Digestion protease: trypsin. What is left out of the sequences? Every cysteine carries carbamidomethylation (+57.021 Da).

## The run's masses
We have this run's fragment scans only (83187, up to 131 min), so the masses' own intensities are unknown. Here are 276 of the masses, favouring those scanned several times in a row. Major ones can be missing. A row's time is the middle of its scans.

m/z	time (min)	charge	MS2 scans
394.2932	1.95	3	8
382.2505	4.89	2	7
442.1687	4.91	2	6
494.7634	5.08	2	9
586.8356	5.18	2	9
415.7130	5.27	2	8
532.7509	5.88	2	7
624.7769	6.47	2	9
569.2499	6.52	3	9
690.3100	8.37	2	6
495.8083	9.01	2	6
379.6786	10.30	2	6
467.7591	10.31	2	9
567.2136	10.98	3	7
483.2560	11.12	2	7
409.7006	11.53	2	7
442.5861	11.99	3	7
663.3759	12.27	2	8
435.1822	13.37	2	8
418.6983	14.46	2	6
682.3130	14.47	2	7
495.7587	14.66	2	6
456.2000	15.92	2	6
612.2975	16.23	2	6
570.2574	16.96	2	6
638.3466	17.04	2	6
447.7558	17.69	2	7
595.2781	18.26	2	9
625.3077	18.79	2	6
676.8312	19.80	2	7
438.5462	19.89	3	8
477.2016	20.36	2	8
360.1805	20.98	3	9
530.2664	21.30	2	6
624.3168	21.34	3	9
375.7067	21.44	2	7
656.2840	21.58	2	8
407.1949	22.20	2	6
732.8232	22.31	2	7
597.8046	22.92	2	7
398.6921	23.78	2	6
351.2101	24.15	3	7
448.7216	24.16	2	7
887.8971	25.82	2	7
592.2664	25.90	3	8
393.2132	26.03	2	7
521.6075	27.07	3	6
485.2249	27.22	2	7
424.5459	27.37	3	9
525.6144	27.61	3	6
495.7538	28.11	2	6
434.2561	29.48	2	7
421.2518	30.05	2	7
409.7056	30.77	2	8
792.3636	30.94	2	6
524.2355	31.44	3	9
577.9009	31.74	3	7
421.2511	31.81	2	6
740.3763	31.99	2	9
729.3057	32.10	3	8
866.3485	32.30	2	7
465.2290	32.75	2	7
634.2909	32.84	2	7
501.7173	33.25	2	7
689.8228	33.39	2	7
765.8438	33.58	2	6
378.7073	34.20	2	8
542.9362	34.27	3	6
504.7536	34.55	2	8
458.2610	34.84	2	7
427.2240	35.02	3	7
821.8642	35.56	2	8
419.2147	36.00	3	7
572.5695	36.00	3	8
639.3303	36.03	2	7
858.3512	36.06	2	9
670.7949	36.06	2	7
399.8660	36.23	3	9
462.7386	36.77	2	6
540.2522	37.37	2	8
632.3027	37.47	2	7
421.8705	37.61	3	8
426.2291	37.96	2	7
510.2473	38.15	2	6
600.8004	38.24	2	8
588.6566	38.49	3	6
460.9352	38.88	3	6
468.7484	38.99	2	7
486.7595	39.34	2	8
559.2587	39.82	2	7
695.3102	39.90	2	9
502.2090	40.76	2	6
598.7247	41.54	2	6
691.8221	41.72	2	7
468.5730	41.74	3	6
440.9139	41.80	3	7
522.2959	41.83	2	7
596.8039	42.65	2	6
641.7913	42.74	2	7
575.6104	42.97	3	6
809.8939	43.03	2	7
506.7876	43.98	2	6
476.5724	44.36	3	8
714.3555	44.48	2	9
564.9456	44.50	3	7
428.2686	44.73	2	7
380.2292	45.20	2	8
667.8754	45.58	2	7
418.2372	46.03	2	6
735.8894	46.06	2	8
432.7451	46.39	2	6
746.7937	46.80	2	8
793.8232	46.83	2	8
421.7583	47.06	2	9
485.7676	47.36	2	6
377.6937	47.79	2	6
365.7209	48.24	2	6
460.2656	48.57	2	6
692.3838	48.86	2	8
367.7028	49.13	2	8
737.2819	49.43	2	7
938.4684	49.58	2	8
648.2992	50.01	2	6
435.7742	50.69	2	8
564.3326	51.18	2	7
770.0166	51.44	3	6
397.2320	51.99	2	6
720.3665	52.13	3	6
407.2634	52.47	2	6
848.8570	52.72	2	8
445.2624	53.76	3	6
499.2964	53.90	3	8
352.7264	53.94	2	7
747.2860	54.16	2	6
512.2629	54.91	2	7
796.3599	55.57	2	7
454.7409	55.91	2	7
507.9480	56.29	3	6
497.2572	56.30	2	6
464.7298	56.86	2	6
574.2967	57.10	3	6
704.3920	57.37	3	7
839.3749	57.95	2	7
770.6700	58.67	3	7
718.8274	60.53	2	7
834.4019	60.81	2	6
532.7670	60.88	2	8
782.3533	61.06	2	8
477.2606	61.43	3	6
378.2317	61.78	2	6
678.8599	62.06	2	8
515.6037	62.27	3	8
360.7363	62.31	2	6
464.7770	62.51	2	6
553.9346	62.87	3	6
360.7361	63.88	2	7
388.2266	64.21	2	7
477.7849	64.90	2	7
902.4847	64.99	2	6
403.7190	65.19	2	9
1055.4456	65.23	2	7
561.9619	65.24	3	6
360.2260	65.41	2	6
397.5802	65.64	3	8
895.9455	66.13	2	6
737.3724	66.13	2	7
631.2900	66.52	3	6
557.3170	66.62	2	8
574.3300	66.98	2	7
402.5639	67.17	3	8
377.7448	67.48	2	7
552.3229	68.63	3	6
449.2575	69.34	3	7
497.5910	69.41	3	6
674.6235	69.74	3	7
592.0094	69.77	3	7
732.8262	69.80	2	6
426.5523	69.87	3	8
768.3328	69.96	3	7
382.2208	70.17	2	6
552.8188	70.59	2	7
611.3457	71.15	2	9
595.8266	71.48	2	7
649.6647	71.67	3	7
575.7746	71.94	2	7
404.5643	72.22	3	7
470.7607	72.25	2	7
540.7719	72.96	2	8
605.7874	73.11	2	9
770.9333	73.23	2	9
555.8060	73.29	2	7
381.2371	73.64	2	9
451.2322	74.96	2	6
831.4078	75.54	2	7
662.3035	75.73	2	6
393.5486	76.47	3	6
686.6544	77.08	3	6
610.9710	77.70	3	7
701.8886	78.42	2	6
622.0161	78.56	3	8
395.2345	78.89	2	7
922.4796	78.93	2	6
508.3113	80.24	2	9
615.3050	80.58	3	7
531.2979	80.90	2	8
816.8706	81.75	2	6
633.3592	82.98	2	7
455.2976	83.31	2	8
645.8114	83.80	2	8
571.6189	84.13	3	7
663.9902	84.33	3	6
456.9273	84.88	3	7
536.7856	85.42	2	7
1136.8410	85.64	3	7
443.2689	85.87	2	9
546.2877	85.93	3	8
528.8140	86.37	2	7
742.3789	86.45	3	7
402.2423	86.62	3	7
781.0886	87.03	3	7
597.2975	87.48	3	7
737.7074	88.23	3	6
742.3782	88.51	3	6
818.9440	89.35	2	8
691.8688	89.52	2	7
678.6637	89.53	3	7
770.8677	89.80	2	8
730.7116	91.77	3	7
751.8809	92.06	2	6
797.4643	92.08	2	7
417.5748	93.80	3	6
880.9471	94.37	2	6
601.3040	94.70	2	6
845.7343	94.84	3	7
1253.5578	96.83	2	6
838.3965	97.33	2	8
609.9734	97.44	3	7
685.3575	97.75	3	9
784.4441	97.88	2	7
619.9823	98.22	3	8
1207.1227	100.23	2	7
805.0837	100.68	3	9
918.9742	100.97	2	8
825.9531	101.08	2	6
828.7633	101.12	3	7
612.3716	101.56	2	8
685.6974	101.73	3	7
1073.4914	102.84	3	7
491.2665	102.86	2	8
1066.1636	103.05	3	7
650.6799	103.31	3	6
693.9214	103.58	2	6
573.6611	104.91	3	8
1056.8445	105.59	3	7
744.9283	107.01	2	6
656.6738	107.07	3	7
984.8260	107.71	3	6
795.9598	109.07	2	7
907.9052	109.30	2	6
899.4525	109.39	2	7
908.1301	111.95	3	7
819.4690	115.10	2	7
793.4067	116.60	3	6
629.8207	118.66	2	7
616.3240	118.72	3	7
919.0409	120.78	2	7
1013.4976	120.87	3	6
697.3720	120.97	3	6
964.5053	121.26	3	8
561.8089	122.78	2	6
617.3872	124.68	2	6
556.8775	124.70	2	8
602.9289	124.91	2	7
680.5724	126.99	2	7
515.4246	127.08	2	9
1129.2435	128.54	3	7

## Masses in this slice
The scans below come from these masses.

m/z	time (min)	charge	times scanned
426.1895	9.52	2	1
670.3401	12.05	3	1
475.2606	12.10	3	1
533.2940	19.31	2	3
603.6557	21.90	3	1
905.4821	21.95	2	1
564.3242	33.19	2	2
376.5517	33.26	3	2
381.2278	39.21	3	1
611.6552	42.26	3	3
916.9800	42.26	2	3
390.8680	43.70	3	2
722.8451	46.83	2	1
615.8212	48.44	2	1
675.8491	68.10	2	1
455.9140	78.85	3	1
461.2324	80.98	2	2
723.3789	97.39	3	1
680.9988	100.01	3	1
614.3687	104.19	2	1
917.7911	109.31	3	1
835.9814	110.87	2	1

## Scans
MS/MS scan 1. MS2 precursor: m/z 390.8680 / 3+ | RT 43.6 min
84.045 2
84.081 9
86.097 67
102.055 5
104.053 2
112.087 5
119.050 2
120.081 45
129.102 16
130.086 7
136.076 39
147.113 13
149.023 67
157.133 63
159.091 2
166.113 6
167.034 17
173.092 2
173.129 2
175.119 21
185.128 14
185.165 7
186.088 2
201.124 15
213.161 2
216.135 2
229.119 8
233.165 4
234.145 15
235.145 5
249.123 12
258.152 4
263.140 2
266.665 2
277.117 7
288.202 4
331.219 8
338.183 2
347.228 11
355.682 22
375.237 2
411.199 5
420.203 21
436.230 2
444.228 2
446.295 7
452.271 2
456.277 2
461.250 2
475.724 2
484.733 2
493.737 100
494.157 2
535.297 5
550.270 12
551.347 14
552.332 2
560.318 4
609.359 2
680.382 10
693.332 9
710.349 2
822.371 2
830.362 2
Matched peaks: imm E-H2O = 84.05; imm L/I = 86.10; imm E = 102.06; imm R-NH3 = 112.09; imm F = 120.08; imm Y = 136.08; a2 = 157.13; y2^2 = 166.11; y1 = 175.12; b2 = 185.13; internal FE-CO = 249.12; internal FE = 277.12; y2 = 331.22; y5^2 = 355.68; y6-H2O^2 = 411.20; y6^2 = 420.20; y7-H2O^2 = 484.73; y7^2 = 493.74; b7-H2O = 822.37
Ranked matches:
#1 ALFESYERR, 0.99

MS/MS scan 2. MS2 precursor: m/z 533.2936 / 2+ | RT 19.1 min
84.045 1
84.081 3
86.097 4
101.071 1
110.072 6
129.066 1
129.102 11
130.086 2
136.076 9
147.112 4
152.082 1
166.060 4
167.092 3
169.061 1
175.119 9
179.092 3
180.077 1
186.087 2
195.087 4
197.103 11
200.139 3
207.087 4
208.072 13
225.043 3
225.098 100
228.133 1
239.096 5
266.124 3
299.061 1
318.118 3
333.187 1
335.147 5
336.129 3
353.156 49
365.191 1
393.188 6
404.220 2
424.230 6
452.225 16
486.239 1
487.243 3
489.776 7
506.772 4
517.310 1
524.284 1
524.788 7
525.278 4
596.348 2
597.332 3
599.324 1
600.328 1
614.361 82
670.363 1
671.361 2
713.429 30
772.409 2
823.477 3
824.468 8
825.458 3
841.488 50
Matched peaks: imm Q-NH3 = 84.05; imm L/I = 86.10; imm Q = 101.07; imm H = 110.07; y1 = 175.12; a2 = 197.10; internal QV-CO = 200.14; b2-H2O = 207.09; b2 = 225.10; internal QV = 228.13; internal HQ = 266.12; y3 = 333.19; b3-H2O = 335.15; b3-NH3 = 336.13; b3 = 353.16; internal HQV = 365.19; y4 = 404.22; a4 = 424.23; b4 = 452.23; y9^2 = 489.78; y5 = 517.31; p-H2O^2 = 524.28; y6-H2O = 596.35; y6-NH3 = 597.33; y6 = 614.36; y7 = 713.43; y8-H2O = 823.48; y8-NH3 = 824.47; y8 = 841.49
Ranked matches:
#1 SHQVPLASAR, 0.99

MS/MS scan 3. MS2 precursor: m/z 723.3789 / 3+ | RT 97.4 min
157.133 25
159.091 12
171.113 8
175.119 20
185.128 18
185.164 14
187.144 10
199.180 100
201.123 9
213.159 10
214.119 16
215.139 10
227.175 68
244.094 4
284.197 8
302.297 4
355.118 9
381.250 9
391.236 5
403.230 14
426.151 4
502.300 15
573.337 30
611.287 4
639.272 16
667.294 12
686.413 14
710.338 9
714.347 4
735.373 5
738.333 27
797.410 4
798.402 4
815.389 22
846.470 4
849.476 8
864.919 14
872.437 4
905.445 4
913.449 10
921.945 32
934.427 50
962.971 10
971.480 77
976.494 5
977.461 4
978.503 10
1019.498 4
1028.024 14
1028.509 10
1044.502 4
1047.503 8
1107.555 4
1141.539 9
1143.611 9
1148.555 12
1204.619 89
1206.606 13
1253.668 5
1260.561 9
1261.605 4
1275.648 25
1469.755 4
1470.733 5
Matched peaks: internal LA-CO = 157.13; internal AV = 171.11; y1 = 175.12; internal LA = 185.13; internal IV-CO = 185.16; a2 = 199.18; internal IV = 213.16; internal VN = 214.12; b2 = 227.18; internal LAV = 284.20; internal CGH = 355.12; y3 = 403.23; y4 = 502.30; y5 = 573.34; y6 = 686.41; y13^2 = 735.37; b14^2 = 798.40; y14^2 = 815.39; y7 = 849.48; y15^2 = 864.92; y16^2 = 921.95; y17-NH3^2 = 962.97; y17^2 = 971.48; y18-NH3^2 = 1019.50; y18^2 = 1028.02; y9 = 1107.56; y10 = 1204.62; y11 = 1275.65; y13 = 1469.76
Ranked matches:
#1 IIVNVCGHAPEEYLAVVER, 0.99

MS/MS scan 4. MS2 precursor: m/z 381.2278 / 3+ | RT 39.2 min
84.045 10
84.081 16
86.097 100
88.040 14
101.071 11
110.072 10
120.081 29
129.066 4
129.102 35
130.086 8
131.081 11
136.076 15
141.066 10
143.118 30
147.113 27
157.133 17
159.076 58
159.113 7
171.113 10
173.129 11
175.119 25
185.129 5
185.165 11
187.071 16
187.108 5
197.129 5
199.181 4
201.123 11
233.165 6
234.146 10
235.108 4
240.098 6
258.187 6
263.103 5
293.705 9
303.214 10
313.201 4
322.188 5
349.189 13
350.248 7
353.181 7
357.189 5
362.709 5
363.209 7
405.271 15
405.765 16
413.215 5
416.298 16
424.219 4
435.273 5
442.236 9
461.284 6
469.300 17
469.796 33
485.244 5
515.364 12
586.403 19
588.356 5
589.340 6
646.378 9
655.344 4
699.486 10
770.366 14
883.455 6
Matched peaks: imm Q-NH3 = 84.05; imm K-NH3 = 84.08; imm L/I = 86.10; a1 = 88.04; imm Q = 101.07; internal AV-CO = 143.12; internal LA-CO = 157.13; a2 = 159.08; internal AV = 171.11; y1 = 175.12; internal LA = 185.13; b2 = 187.07; y4^2 = 258.19; y5^2 = 293.71; y2 = 303.21; y6^2 = 350.25; y7-NH3^2 = 405.77; y3 = 416.30; y8-NH3^2 = 469.80; y4 = 515.36; y5 = 586.40; y6 = 699.49
Ranked matches:
#1 DAQQLAVIKR, 0.99

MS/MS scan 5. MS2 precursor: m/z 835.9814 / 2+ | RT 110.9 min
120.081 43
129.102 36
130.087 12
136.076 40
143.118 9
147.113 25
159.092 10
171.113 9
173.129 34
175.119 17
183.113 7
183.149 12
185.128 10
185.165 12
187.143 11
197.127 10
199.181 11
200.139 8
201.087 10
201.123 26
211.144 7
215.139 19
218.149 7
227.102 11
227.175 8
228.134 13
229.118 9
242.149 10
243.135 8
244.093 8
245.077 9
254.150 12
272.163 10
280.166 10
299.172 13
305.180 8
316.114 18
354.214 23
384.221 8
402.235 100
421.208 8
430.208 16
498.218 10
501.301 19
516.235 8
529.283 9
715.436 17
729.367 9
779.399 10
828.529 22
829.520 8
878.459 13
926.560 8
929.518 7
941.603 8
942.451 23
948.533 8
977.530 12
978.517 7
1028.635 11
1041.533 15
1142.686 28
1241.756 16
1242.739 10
Matched peaks: y1-H2O = 129.10; y1-NH3 = 130.09; y1 = 147.11; y2-H2O = 200.14; y2-NH3 = 201.12; y2 = 218.15; internal GLG = 228.13; b3 = 242.15; b4 = 299.17; y3 = 305.18; y4-H2O = 384.22; y4 = 402.24; b5 = 430.21; y5 = 501.30; b6 = 529.28; y7 = 715.44; y8 = 828.53; y9 = 941.60; y10 = 1028.64; y11 = 1142.69; y12 = 1241.76
Ranked matches:
#1 AGLGMVNSILTLVPSAK, 0.99

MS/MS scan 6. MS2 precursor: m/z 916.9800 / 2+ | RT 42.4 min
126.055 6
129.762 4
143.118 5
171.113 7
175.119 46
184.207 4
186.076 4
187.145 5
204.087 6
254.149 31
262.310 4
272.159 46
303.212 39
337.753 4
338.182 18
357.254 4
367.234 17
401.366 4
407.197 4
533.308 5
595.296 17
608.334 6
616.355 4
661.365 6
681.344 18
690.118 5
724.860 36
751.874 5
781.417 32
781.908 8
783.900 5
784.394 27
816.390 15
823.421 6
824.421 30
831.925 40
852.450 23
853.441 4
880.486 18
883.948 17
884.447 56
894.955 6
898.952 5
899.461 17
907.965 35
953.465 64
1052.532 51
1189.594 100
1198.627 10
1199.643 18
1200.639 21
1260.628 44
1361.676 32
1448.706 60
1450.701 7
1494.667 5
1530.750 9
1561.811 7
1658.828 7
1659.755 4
Matched peaks: a2 = 143.12; b2 = 171.11; y1 = 175.12; b3-H2O = 254.15; b3 = 272.16; y2 = 303.21; b4-H2O = 367.23; y4 = 533.31; y9^2 = 595.30; y5 = 661.37; y11^2 = 681.34; y12^2 = 724.86; b8 = 781.42; y14-NH3^2 = 823.42; y6 = 824.42; y14^2 = 831.93; b9 = 880.49; p-H2O^2 = 907.97; y7 = 953.47; y8 = 1052.53; y9 = 1189.59; y10 = 1260.63; y11 = 1361.68; y12 = 1448.71; b14 = 1530.75; y13 = 1561.81; b15 = 1658.83
Ranked matches:
#1 GITISTAHVEYQTEKR, 0.99

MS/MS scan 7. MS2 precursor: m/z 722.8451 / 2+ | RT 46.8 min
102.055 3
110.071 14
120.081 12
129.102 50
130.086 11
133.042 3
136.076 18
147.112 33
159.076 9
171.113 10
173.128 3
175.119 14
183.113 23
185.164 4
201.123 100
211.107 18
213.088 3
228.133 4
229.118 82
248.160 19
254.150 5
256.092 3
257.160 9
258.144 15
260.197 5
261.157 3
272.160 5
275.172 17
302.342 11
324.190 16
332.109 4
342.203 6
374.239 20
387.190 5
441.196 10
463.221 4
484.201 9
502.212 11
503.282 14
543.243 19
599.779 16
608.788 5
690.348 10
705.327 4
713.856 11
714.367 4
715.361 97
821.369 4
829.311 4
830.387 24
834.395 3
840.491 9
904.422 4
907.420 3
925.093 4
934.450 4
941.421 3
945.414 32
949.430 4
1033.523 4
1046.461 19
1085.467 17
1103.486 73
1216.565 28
Matched peaks: a1 = 102.06; y1-H2O = 129.10; y1-NH3 = 130.09; y1 = 147.11; internal GT = 159.08; internal LG = 171.11; a2 = 201.12; b2-H2O = 211.11; internal DP = 213.09; internal VQ = 228.13; b2 = 229.12; internal LGT-H2O = 254.15; y2-H2O = 257.16; y2-NH3 = 258.14; internal LGT = 272.16; y2 = 275.17; b3-H2O = 324.19; internal TDD = 332.11; b3 = 342.20; y3 = 374.24; internal LGTD = 387.19; internal PDEV = 441.20; y4 = 503.28; y10-H2O^2 = 543.24; y11-H2O^2 = 599.78; y11^2 = 608.79; y6 = 715.36; y7 = 830.39; y8 = 945.41; y9 = 1046.46; y10-H2O = 1085.47; y10 = 1103.49; y11 = 1216.57
Ranked matches:
#1 EVLGTDDPDEVQK, 0.99

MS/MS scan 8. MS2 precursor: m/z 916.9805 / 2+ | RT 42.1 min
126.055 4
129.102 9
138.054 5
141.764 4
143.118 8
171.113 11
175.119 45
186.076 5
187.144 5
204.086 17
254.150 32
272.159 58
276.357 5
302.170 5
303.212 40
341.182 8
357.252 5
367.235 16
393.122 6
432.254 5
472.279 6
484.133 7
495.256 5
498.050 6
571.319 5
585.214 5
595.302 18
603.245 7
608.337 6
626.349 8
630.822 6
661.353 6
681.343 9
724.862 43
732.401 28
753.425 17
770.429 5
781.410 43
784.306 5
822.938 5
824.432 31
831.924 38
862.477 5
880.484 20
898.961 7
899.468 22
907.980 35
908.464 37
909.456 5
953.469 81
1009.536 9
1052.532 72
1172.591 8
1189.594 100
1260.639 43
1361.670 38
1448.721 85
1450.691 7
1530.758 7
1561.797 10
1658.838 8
Same precursor as scan 6 and at about the same time. Shared peaks include that scan's y9^2, y10, y11, y11^2, y12, y12^2, y13 and y14^2.
Matched peaks: a2 = 143.12; b2 = 171.11; y1 = 175.12; b3-H2O = 254.15; b3 = 272.16; internal TIS = 302.17; y2 = 303.21; b4-H2O = 367.24; y3 = 432.25; b5 = 472.28; y9^2 = 595.30; b7-H2O = 626.35; y10^2 = 630.82; y5 = 661.35; y11^2 = 681.34; y12^2 = 724.86; a8 = 753.43; b8 = 781.41; y6 = 824.43; y14^2 = 831.92; b9-H2O = 862.48; b9 = 880.48; p-H2O^2 = 907.98; p-NH3^2 = 908.46; y7 = 953.47; b10 = 1009.54; y8 = 1052.53; b11 = 1172.59; y9 = 1189.59; y10 = 1260.64; y11 = 1361.67; y12 = 1448.72; b14 = 1530.76; y13 = 1561.80; b15 = 1658.84
Ranked matches:
#1 GITISTAHVEYQTEKR, 0.99

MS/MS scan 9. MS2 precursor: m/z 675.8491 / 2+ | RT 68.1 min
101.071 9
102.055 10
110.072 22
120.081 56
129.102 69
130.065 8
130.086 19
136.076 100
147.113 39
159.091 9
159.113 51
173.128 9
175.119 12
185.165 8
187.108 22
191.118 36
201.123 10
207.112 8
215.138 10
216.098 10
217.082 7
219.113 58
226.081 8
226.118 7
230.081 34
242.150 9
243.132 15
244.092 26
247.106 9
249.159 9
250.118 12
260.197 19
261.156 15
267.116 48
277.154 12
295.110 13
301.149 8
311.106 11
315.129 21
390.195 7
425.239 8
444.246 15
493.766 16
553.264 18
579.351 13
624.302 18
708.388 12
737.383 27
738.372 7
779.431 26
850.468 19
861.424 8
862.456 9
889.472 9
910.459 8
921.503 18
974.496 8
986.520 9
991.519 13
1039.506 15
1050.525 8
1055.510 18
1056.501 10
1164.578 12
Matched peaks: imm E = 102.06; y1-H2O = 129.10; y1-NH3 = 130.09; imm Y = 136.08; y1 = 147.11; a2 = 159.11; b2 = 187.11; y2 = 261.16; b3 = 301.15; internal NEA = 315.13; y3 = 390.20; y4 = 553.26; y5 = 624.30; y6 = 737.38; y7 = 850.47; y8 = 921.50; y10 = 1164.58
Ranked matches:
#1 SVNEAILAYENK, 0.99

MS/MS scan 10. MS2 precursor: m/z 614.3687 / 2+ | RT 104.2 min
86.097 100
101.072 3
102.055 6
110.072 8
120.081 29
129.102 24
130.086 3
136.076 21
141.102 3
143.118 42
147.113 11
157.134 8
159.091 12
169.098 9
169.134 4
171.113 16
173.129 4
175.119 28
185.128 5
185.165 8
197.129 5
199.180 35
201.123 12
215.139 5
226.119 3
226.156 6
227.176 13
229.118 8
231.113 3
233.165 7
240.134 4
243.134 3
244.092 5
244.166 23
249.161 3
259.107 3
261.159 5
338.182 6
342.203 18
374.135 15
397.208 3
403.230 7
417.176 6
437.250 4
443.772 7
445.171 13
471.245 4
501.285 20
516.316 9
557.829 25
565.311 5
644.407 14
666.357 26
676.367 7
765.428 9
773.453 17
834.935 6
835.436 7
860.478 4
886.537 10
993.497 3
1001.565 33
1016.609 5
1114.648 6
Matched peaks: imm L/I = 86.10; imm E = 102.06; y1 = 175.12; a2 = 199.18; internal LD-CO = 201.12; internal LE-CO = 215.14; b2 = 227.18; internal LD = 229.12; internal LE = 243.13; b3 = 342.20; y3 = 403.23; y7^2 = 443.77; internal LDLE = 471.25; y8^2 = 501.29; y4 = 516.32; y9^2 = 557.83; y5 = 644.41; y6 = 773.45; y7 = 886.54; y8 = 1001.57; y9 = 1114.65
Ranked matches:
#1 ILDLEKLLDR, 0.99

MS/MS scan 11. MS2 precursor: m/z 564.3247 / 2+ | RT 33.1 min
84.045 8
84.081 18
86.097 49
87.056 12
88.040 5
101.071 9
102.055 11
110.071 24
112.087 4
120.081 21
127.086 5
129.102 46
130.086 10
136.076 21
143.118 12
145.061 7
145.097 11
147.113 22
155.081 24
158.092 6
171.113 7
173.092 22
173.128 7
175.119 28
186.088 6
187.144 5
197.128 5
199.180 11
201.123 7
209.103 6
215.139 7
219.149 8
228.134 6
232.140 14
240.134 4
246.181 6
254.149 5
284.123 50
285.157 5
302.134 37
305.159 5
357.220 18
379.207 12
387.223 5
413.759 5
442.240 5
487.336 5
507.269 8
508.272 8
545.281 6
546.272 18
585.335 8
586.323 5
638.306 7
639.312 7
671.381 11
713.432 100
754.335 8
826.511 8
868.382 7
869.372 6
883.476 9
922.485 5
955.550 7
Matched peaks: imm E-H2O = 84.05; imm K-NH3 = 84.08; imm L/I = 86.10; imm E = 102.06; imm R-NH3 = 112.09; y1-H2O = 129.10; y1-NH3 = 130.09; a2 = 145.10; y1 = 147.11; b2-H2O = 155.08; b2 = 173.09; b3-H2O = 284.12; b3 = 302.13; y6^2 = 357.22; y7^2 = 413.76; y4 = 487.34; y6 = 713.43; y7 = 826.51; y8 = 955.55
Ranked matches:
#1 ATEIPEAIRK, 0.99

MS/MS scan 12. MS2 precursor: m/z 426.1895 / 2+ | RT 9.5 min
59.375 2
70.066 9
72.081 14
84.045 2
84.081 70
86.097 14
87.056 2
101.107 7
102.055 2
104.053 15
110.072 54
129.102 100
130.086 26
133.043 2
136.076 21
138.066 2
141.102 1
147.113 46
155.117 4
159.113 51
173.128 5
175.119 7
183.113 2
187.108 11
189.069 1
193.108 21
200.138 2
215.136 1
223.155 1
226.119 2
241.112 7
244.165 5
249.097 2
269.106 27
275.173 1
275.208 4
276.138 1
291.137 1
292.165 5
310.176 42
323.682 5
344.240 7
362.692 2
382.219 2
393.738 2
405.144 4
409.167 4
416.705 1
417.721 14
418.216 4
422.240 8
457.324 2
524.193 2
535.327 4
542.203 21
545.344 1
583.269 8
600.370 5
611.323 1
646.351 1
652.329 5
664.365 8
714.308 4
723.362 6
Matched peaks: imm K-NH3 = 84.08; imm K = 101.11; imm M = 104.05; imm H = 110.07; y1-H2O = 129.10; y1-NH3 = 130.09; imm Y = 136.08; y1 = 147.11; a2 = 241.11; b2 = 269.11; y2-H2O = 292.17; y2 = 310.18; internal MGTD = 405.14; b4-H2O = 409.17; b5-H2O = 524.19; b5 = 542.20; y5 = 583.27; y6 = 714.31
Ranked matches:
#1 HMGTDYK, 0.40

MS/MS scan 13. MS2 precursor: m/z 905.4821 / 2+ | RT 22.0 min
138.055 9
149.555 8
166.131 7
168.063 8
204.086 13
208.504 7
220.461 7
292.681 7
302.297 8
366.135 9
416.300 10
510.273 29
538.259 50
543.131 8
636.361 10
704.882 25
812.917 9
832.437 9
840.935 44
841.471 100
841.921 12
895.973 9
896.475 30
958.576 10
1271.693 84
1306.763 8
Matched peaks: y3 = 416.30; b5 = 538.26; y11^2 = 636.36; y12^2 = 704.88; y14^2 = 812.92; p-H2O^2 = 895.97; p-NH3^2 = 896.48; y8 = 958.58; y11 = 1271.69
Ranked matches:
#1 LASEHPSEKVGEEIRK at M+1, 0.90

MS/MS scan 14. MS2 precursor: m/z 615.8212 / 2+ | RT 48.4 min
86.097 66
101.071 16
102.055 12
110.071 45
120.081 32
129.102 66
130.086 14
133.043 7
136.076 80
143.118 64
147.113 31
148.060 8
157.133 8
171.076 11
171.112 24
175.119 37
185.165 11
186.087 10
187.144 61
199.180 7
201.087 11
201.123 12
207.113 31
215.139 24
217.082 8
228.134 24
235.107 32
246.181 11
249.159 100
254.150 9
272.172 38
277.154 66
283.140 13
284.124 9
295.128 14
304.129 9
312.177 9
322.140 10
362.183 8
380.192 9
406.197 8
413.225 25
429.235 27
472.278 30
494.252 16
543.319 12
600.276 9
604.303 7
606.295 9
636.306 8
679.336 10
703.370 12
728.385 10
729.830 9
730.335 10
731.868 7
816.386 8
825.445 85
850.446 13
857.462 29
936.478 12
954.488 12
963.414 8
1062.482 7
Matched peaks: nothing assigned
Ranked matches: unknown

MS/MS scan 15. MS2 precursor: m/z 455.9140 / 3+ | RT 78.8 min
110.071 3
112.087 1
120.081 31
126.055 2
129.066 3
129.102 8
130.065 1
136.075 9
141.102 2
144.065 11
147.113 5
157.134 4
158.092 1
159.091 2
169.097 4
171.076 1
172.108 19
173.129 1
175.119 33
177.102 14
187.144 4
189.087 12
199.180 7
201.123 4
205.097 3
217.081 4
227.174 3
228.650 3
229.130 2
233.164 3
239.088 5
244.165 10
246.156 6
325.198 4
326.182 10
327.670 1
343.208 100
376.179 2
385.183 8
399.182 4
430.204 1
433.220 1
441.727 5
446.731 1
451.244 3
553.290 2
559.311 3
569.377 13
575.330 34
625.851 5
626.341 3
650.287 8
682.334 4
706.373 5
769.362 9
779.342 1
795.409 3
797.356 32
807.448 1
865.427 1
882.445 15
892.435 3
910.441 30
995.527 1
Matched peaks: imm R-NH3 = 112.09; imm F = 120.08; imm Y = 136.08; internal PA-CO = 141.10; y1-NH3 = 158.09; internal PA = 169.10; y3^2 = 172.11; y1 = 175.12; internal GF-CO = 177.10; a2 = 189.09; internal LL-CO = 199.18; internal GF = 205.10; b2 = 217.08; internal LL = 227.17; y4^2 = 228.65; y2-NH3 = 229.13; y2 = 246.16; y3-H2O = 325.20; y3-NH3 = 326.18; y3 = 343.21; b7^2 = 399.18; b4 = 430.20; y5 = 569.38; y10^2 = 575.33; y11^2 = 625.85; b6 = 650.29; a7 = 769.36; b7-H2O = 779.34; b7 = 797.36; a8 = 882.45; b8-H2O = 892.44; b8 = 910.44
Ranked matches:
#1 DTGRYGFLLPAR, 0.99

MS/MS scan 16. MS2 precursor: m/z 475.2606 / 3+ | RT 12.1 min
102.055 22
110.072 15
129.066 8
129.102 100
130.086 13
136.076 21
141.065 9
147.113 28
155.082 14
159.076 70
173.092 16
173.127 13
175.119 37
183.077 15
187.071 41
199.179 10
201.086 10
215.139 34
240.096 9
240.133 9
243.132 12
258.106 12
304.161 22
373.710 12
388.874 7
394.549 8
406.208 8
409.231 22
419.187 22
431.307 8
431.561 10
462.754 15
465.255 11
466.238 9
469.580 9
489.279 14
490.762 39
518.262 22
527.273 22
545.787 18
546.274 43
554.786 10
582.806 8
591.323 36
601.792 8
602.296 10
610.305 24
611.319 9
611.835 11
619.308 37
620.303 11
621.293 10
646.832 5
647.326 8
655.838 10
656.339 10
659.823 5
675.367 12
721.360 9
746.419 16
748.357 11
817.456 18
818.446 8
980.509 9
Matched peaks: imm E = 102.06; imm H = 110.07; y1 = 175.12; a2 = 215.14; b2 = 243.13; y10^3 = 394.55; y7^2 = 406.21; y8^2 = 462.75; p-NH3^3 = 469.58; y4 = 489.28; y9-H2O^2 = 518.26; y9^2 = 527.27; y10-NH3^2 = 582.81; y10^2 = 591.32; y11-H2O^2 = 646.83; y11-NH3^2 = 647.33; y11^2 = 655.84; y11^2+i = 656.34
Ranked matches:
#1 LEKEIANHAKDR, 0.99

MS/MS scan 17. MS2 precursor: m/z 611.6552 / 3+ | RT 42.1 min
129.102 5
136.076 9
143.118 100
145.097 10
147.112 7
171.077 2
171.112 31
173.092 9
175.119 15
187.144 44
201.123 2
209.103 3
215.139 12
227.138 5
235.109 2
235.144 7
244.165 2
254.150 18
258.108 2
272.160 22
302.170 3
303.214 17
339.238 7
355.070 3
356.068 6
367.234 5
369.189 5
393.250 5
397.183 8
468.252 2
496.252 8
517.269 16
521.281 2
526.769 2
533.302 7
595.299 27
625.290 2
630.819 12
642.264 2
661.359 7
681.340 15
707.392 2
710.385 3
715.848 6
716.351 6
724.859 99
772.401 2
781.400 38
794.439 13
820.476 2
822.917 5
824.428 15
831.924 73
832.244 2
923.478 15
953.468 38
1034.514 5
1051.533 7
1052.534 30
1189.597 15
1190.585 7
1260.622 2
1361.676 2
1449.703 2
The same neutral mass as scan 6, in a different charge state and at about the same time. The peaks in common include scan 6's y8, y9, y9^2, y10, y11, y11^2, y12^2 and y14^2.
Matched peaks: imm Y = 136.08; a2 = 143.12; b2 = 171.11; y1 = 175.12; internal IT-CO = 187.14; internal IS = 201.12; internal AH = 209.10; internal IT = 215.14; a3 = 244.17; b3-H2O = 254.15; b3 = 272.16; internal TIS = 302.17; y2 = 303.21; b4-H2O = 367.23; internal STAH = 397.18; y8^2 = 526.77; y4 = 533.30; y9^2 = 595.30; y10^2 = 630.82; y5 = 661.36; y11^2 = 681.34; y12-H2O^2 = 715.85; y12-NH3^2 = 716.35; y12^2 = 724.86; y13-H2O^2 = 772.40; y13^2 = 781.40; y14-H2O^2 = 822.92; y6 = 824.43; y14^2 = 831.92; y7 = 953.47; y8-H2O = 1034.51; y8 = 1052.53; y9 = 1189.60; y10 = 1260.62; y11 = 1361.68
Ranked matches:
#1 GITISTAHVEYQTEKR, 0.99
Probable second peptide in the scan: TAQESTNVFVK, charge 2, m/z 612.32; its peaks: y1 = 147.11; b2 = 173.09; y3 = 393.25; y7 = 794.44; y8 = 923.48; y9 = 1051.53

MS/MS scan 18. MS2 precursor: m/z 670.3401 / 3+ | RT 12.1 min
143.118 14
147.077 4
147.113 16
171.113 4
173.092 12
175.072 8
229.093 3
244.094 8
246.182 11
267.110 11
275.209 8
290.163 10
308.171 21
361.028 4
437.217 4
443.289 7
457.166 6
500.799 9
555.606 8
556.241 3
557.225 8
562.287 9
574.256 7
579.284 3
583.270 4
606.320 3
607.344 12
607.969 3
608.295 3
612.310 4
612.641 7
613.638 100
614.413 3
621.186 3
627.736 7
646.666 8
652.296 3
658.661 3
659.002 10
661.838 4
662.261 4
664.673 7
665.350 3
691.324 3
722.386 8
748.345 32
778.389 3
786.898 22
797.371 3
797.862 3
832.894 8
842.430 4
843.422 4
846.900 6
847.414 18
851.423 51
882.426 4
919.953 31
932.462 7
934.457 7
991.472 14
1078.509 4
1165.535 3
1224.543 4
Matched peaks: a2 = 143.12; y1 = 147.11; b2 = 171.11; y2 = 246.18; b3-H2O = 290.16; b3 = 308.17; b4 = 437.22; y7^2 = 443.29; y8^2 = 500.80; y15^3 = 613.64; y16^3 = 646.67; p-NH3^3 = 664.67; y11^2 = 665.35; y12^2 = 722.39; y13-NH3^2 = 778.39; y13^2 = 786.90; b14^2 = 832.89; y14-H2O^2 = 842.43; y14^2 = 851.42; b15^2 = 882.43; y15^2 = 919.95
Ranked matches:
#1 AVHEENAEEDRKQQVVK, 0.99

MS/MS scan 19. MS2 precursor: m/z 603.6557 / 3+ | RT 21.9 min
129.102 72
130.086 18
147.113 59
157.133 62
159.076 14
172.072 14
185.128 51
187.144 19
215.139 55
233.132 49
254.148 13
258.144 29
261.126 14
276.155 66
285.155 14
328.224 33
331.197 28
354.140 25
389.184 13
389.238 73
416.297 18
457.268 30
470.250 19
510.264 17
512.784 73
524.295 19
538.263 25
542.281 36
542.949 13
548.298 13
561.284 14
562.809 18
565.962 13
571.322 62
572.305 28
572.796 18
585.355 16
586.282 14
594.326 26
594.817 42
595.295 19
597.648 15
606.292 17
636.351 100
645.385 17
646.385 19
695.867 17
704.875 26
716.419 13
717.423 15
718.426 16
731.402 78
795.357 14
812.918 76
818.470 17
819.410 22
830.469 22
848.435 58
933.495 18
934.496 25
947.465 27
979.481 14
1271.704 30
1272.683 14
Matched peaks: y1-H2O = 129.10; y1-NH3 = 130.09; y1 = 147.11; a2 = 157.13; b2 = 185.13; b3-H2O = 254.15; internal SEH = 354.14; y3 = 416.30; a5 = 510.26; b5 = 538.26; y14^3 = 542.28; y15^3 = 565.96; p-H2O^3 = 597.65; y11^2 = 636.35; y12-H2O^2 = 695.87; y12^2 = 704.88; y6 = 731.40; y14^2 = 812.92; y7 = 830.47; y15^2 = 848.44; b9 = 979.48; y11 = 1271.70
Ranked matches:
#1 LASEHPSEKVGEEIRK, 0.99

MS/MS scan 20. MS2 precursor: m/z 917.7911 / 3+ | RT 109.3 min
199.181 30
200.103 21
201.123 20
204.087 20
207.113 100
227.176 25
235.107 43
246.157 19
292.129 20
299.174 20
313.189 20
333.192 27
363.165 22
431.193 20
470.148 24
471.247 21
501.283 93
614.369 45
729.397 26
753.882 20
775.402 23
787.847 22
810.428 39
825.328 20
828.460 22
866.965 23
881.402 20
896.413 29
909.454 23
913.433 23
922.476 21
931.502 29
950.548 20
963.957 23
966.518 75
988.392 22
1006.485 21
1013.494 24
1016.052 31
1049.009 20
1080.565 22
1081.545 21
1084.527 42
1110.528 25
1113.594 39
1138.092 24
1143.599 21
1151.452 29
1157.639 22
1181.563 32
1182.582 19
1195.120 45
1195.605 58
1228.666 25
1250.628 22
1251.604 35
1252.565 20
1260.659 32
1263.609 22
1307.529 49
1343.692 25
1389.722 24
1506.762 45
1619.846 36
Matched peaks: internal II-CO = 199.18; internal AQ = 200.10; a2 = 207.11; internal II = 227.18; b2 = 235.11; internal YQ = 292.13; y5-NH3^2 = 299.17; internal AQI = 313.19; y2 = 333.19; b3 = 363.17; y4 = 501.28; y5 = 614.37; y6 = 729.40; y13^2 = 753.88; y14^2 = 810.43; y7 = 828.46; y15^2 = 866.97; y16-NH3^2 = 922.48; y17^2 = 966.52; y18^2 = 1016.05; y19^2 = 1080.57; y20^2 = 1138.09; y10 = 1157.64; y21^2 = 1195.12; y11 = 1228.67; y22-NH3^2 = 1250.63; y12 = 1343.69; y13 = 1506.76; y14 = 1619.85
Ranked matches:
#1 AYQNDEVAQIIYDASNKVDLPAWK, 0.99

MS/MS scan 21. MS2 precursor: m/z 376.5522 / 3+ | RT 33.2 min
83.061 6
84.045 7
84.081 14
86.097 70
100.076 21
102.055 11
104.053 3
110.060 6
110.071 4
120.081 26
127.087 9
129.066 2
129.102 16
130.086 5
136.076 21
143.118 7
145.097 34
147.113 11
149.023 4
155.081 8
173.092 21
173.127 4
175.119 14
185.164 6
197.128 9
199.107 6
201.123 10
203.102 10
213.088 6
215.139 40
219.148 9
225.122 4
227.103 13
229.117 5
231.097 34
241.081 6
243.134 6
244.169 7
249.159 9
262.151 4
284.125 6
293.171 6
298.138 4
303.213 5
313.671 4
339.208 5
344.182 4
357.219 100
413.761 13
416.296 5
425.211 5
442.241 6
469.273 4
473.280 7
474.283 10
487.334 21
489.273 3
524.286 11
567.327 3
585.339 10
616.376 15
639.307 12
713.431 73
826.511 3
Same neutral mass as scan 11, in a different charge state and at about the same time. Recurring here: that scan's b2, y1, y4, y6, y6^2, y7 and y7^2.
Matched peaks: imm E-H2O = 84.05; imm K-NH3 = 84.08; imm L/I = 86.10; imm E = 102.06; y1-H2O = 129.10; y1-NH3 = 130.09; a2 = 145.10; y1 = 147.11; b2-H2O = 155.08; b2 = 173.09; internal PE-CO = 199.11; internal TE-CO = 203.10; internal TE-H2O = 213.09; internal EI-CO = 215.14; internal EI-H2O = 225.12; internal PE = 227.10; internal TE = 231.10; internal EI = 243.13; y4^2 = 244.17; b3-H2O = 284.13; internal PEA = 298.14; y2 = 303.21; internal TEI = 344.18; y6^2 = 357.22; y7^2 = 413.76; y3 = 416.30; y8-H2O^2 = 469.27; y4 = 487.33; internal PEAIR = 567.33; y5 = 616.38; y6 = 713.43; y7 = 826.51
Ranked matches:
#1 ATEIPEAIRK, 0.99

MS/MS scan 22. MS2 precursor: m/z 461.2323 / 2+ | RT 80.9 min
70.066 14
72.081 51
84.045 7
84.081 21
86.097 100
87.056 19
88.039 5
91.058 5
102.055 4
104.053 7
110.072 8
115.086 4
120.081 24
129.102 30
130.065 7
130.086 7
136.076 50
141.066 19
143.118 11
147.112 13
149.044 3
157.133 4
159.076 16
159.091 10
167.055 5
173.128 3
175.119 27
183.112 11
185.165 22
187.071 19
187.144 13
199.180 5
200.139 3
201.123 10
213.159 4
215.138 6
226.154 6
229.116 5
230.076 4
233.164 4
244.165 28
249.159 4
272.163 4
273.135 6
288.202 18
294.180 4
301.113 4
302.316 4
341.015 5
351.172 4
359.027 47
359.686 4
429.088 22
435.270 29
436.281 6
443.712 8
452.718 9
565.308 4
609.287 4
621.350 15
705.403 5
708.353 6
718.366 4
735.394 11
Matched peaks: imm L/I = 86.10; imm N = 87.06; imm D = 88.04; imm F = 120.08; a2 = 159.08; imm W = 159.09; y1 = 175.12; b2 = 187.07; y2 = 288.20; b3 = 301.11; y5-NH3^2 = 359.69; y3 = 435.27; p-NH3^2 = 452.72; y4 = 621.35; y5-NH3 = 718.37; y5 = 735.39
Ranked matches:
#1 ADNWFLR, 0.98

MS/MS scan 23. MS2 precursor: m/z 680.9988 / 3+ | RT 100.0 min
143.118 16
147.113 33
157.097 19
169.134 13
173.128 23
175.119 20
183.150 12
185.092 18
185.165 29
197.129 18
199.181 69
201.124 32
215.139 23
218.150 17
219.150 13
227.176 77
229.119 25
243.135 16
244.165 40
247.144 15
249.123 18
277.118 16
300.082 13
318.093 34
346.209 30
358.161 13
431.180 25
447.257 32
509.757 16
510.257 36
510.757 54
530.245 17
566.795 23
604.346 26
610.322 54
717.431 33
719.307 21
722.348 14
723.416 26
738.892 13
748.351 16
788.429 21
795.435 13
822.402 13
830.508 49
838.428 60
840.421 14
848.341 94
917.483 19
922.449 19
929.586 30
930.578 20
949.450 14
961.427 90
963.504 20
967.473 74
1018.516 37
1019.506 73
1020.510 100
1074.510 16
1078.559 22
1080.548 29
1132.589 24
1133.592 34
Matched peaks: y1 = 147.11; b3-H2O^2 = 185.09; y2-NH3 = 201.12; y2 = 218.15; y4 = 346.21; internal LED = 358.16; y5 = 447.26; y6 = 610.32; b6 = 719.31; y7 = 723.42; y8 = 838.43; b7 = 848.34; y9-H2O = 949.45; b8 = 961.43; y9 = 967.47; b9 = 1074.51; y10 = 1080.55
Ranked matches:
#1 KEETCAEILEDLYTGAAK, 0.99

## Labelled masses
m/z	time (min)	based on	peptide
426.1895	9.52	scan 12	HMGTDYK (only a guess)
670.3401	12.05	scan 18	AVHEENAEEDRKQQVVK
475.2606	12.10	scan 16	LEKEIANHAKDR
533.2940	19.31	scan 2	SHQVPLASAR
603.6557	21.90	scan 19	LASEHPSEKVGEEIRK
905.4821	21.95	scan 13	LASEHPSEKVGEEIRK at M+1
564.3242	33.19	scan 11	ATEIPEAIRK
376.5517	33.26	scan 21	ATEIPEAIRK
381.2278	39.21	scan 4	DAQQLAVIKR
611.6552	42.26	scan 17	GITISTAHVEYQTEKR
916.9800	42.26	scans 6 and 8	GITISTAHVEYQTEKR
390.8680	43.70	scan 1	ALFESYERR
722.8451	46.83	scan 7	EVLGTDDPDEVQK
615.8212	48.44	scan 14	unknown
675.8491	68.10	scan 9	SVNEAILAYENK
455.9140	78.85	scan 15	DTGRYGFLLPAR
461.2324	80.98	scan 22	ADNWFLR
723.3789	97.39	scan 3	IIVNVCGHAPEEYLAVVER
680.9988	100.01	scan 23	KEETCAEILEDLYTGAAK
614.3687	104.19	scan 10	ILDLEKLLDR
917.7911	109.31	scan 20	AYQNDEVAQIIYDASNKVDLPAWK
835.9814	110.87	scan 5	AGLGMVNSILTLVPSAK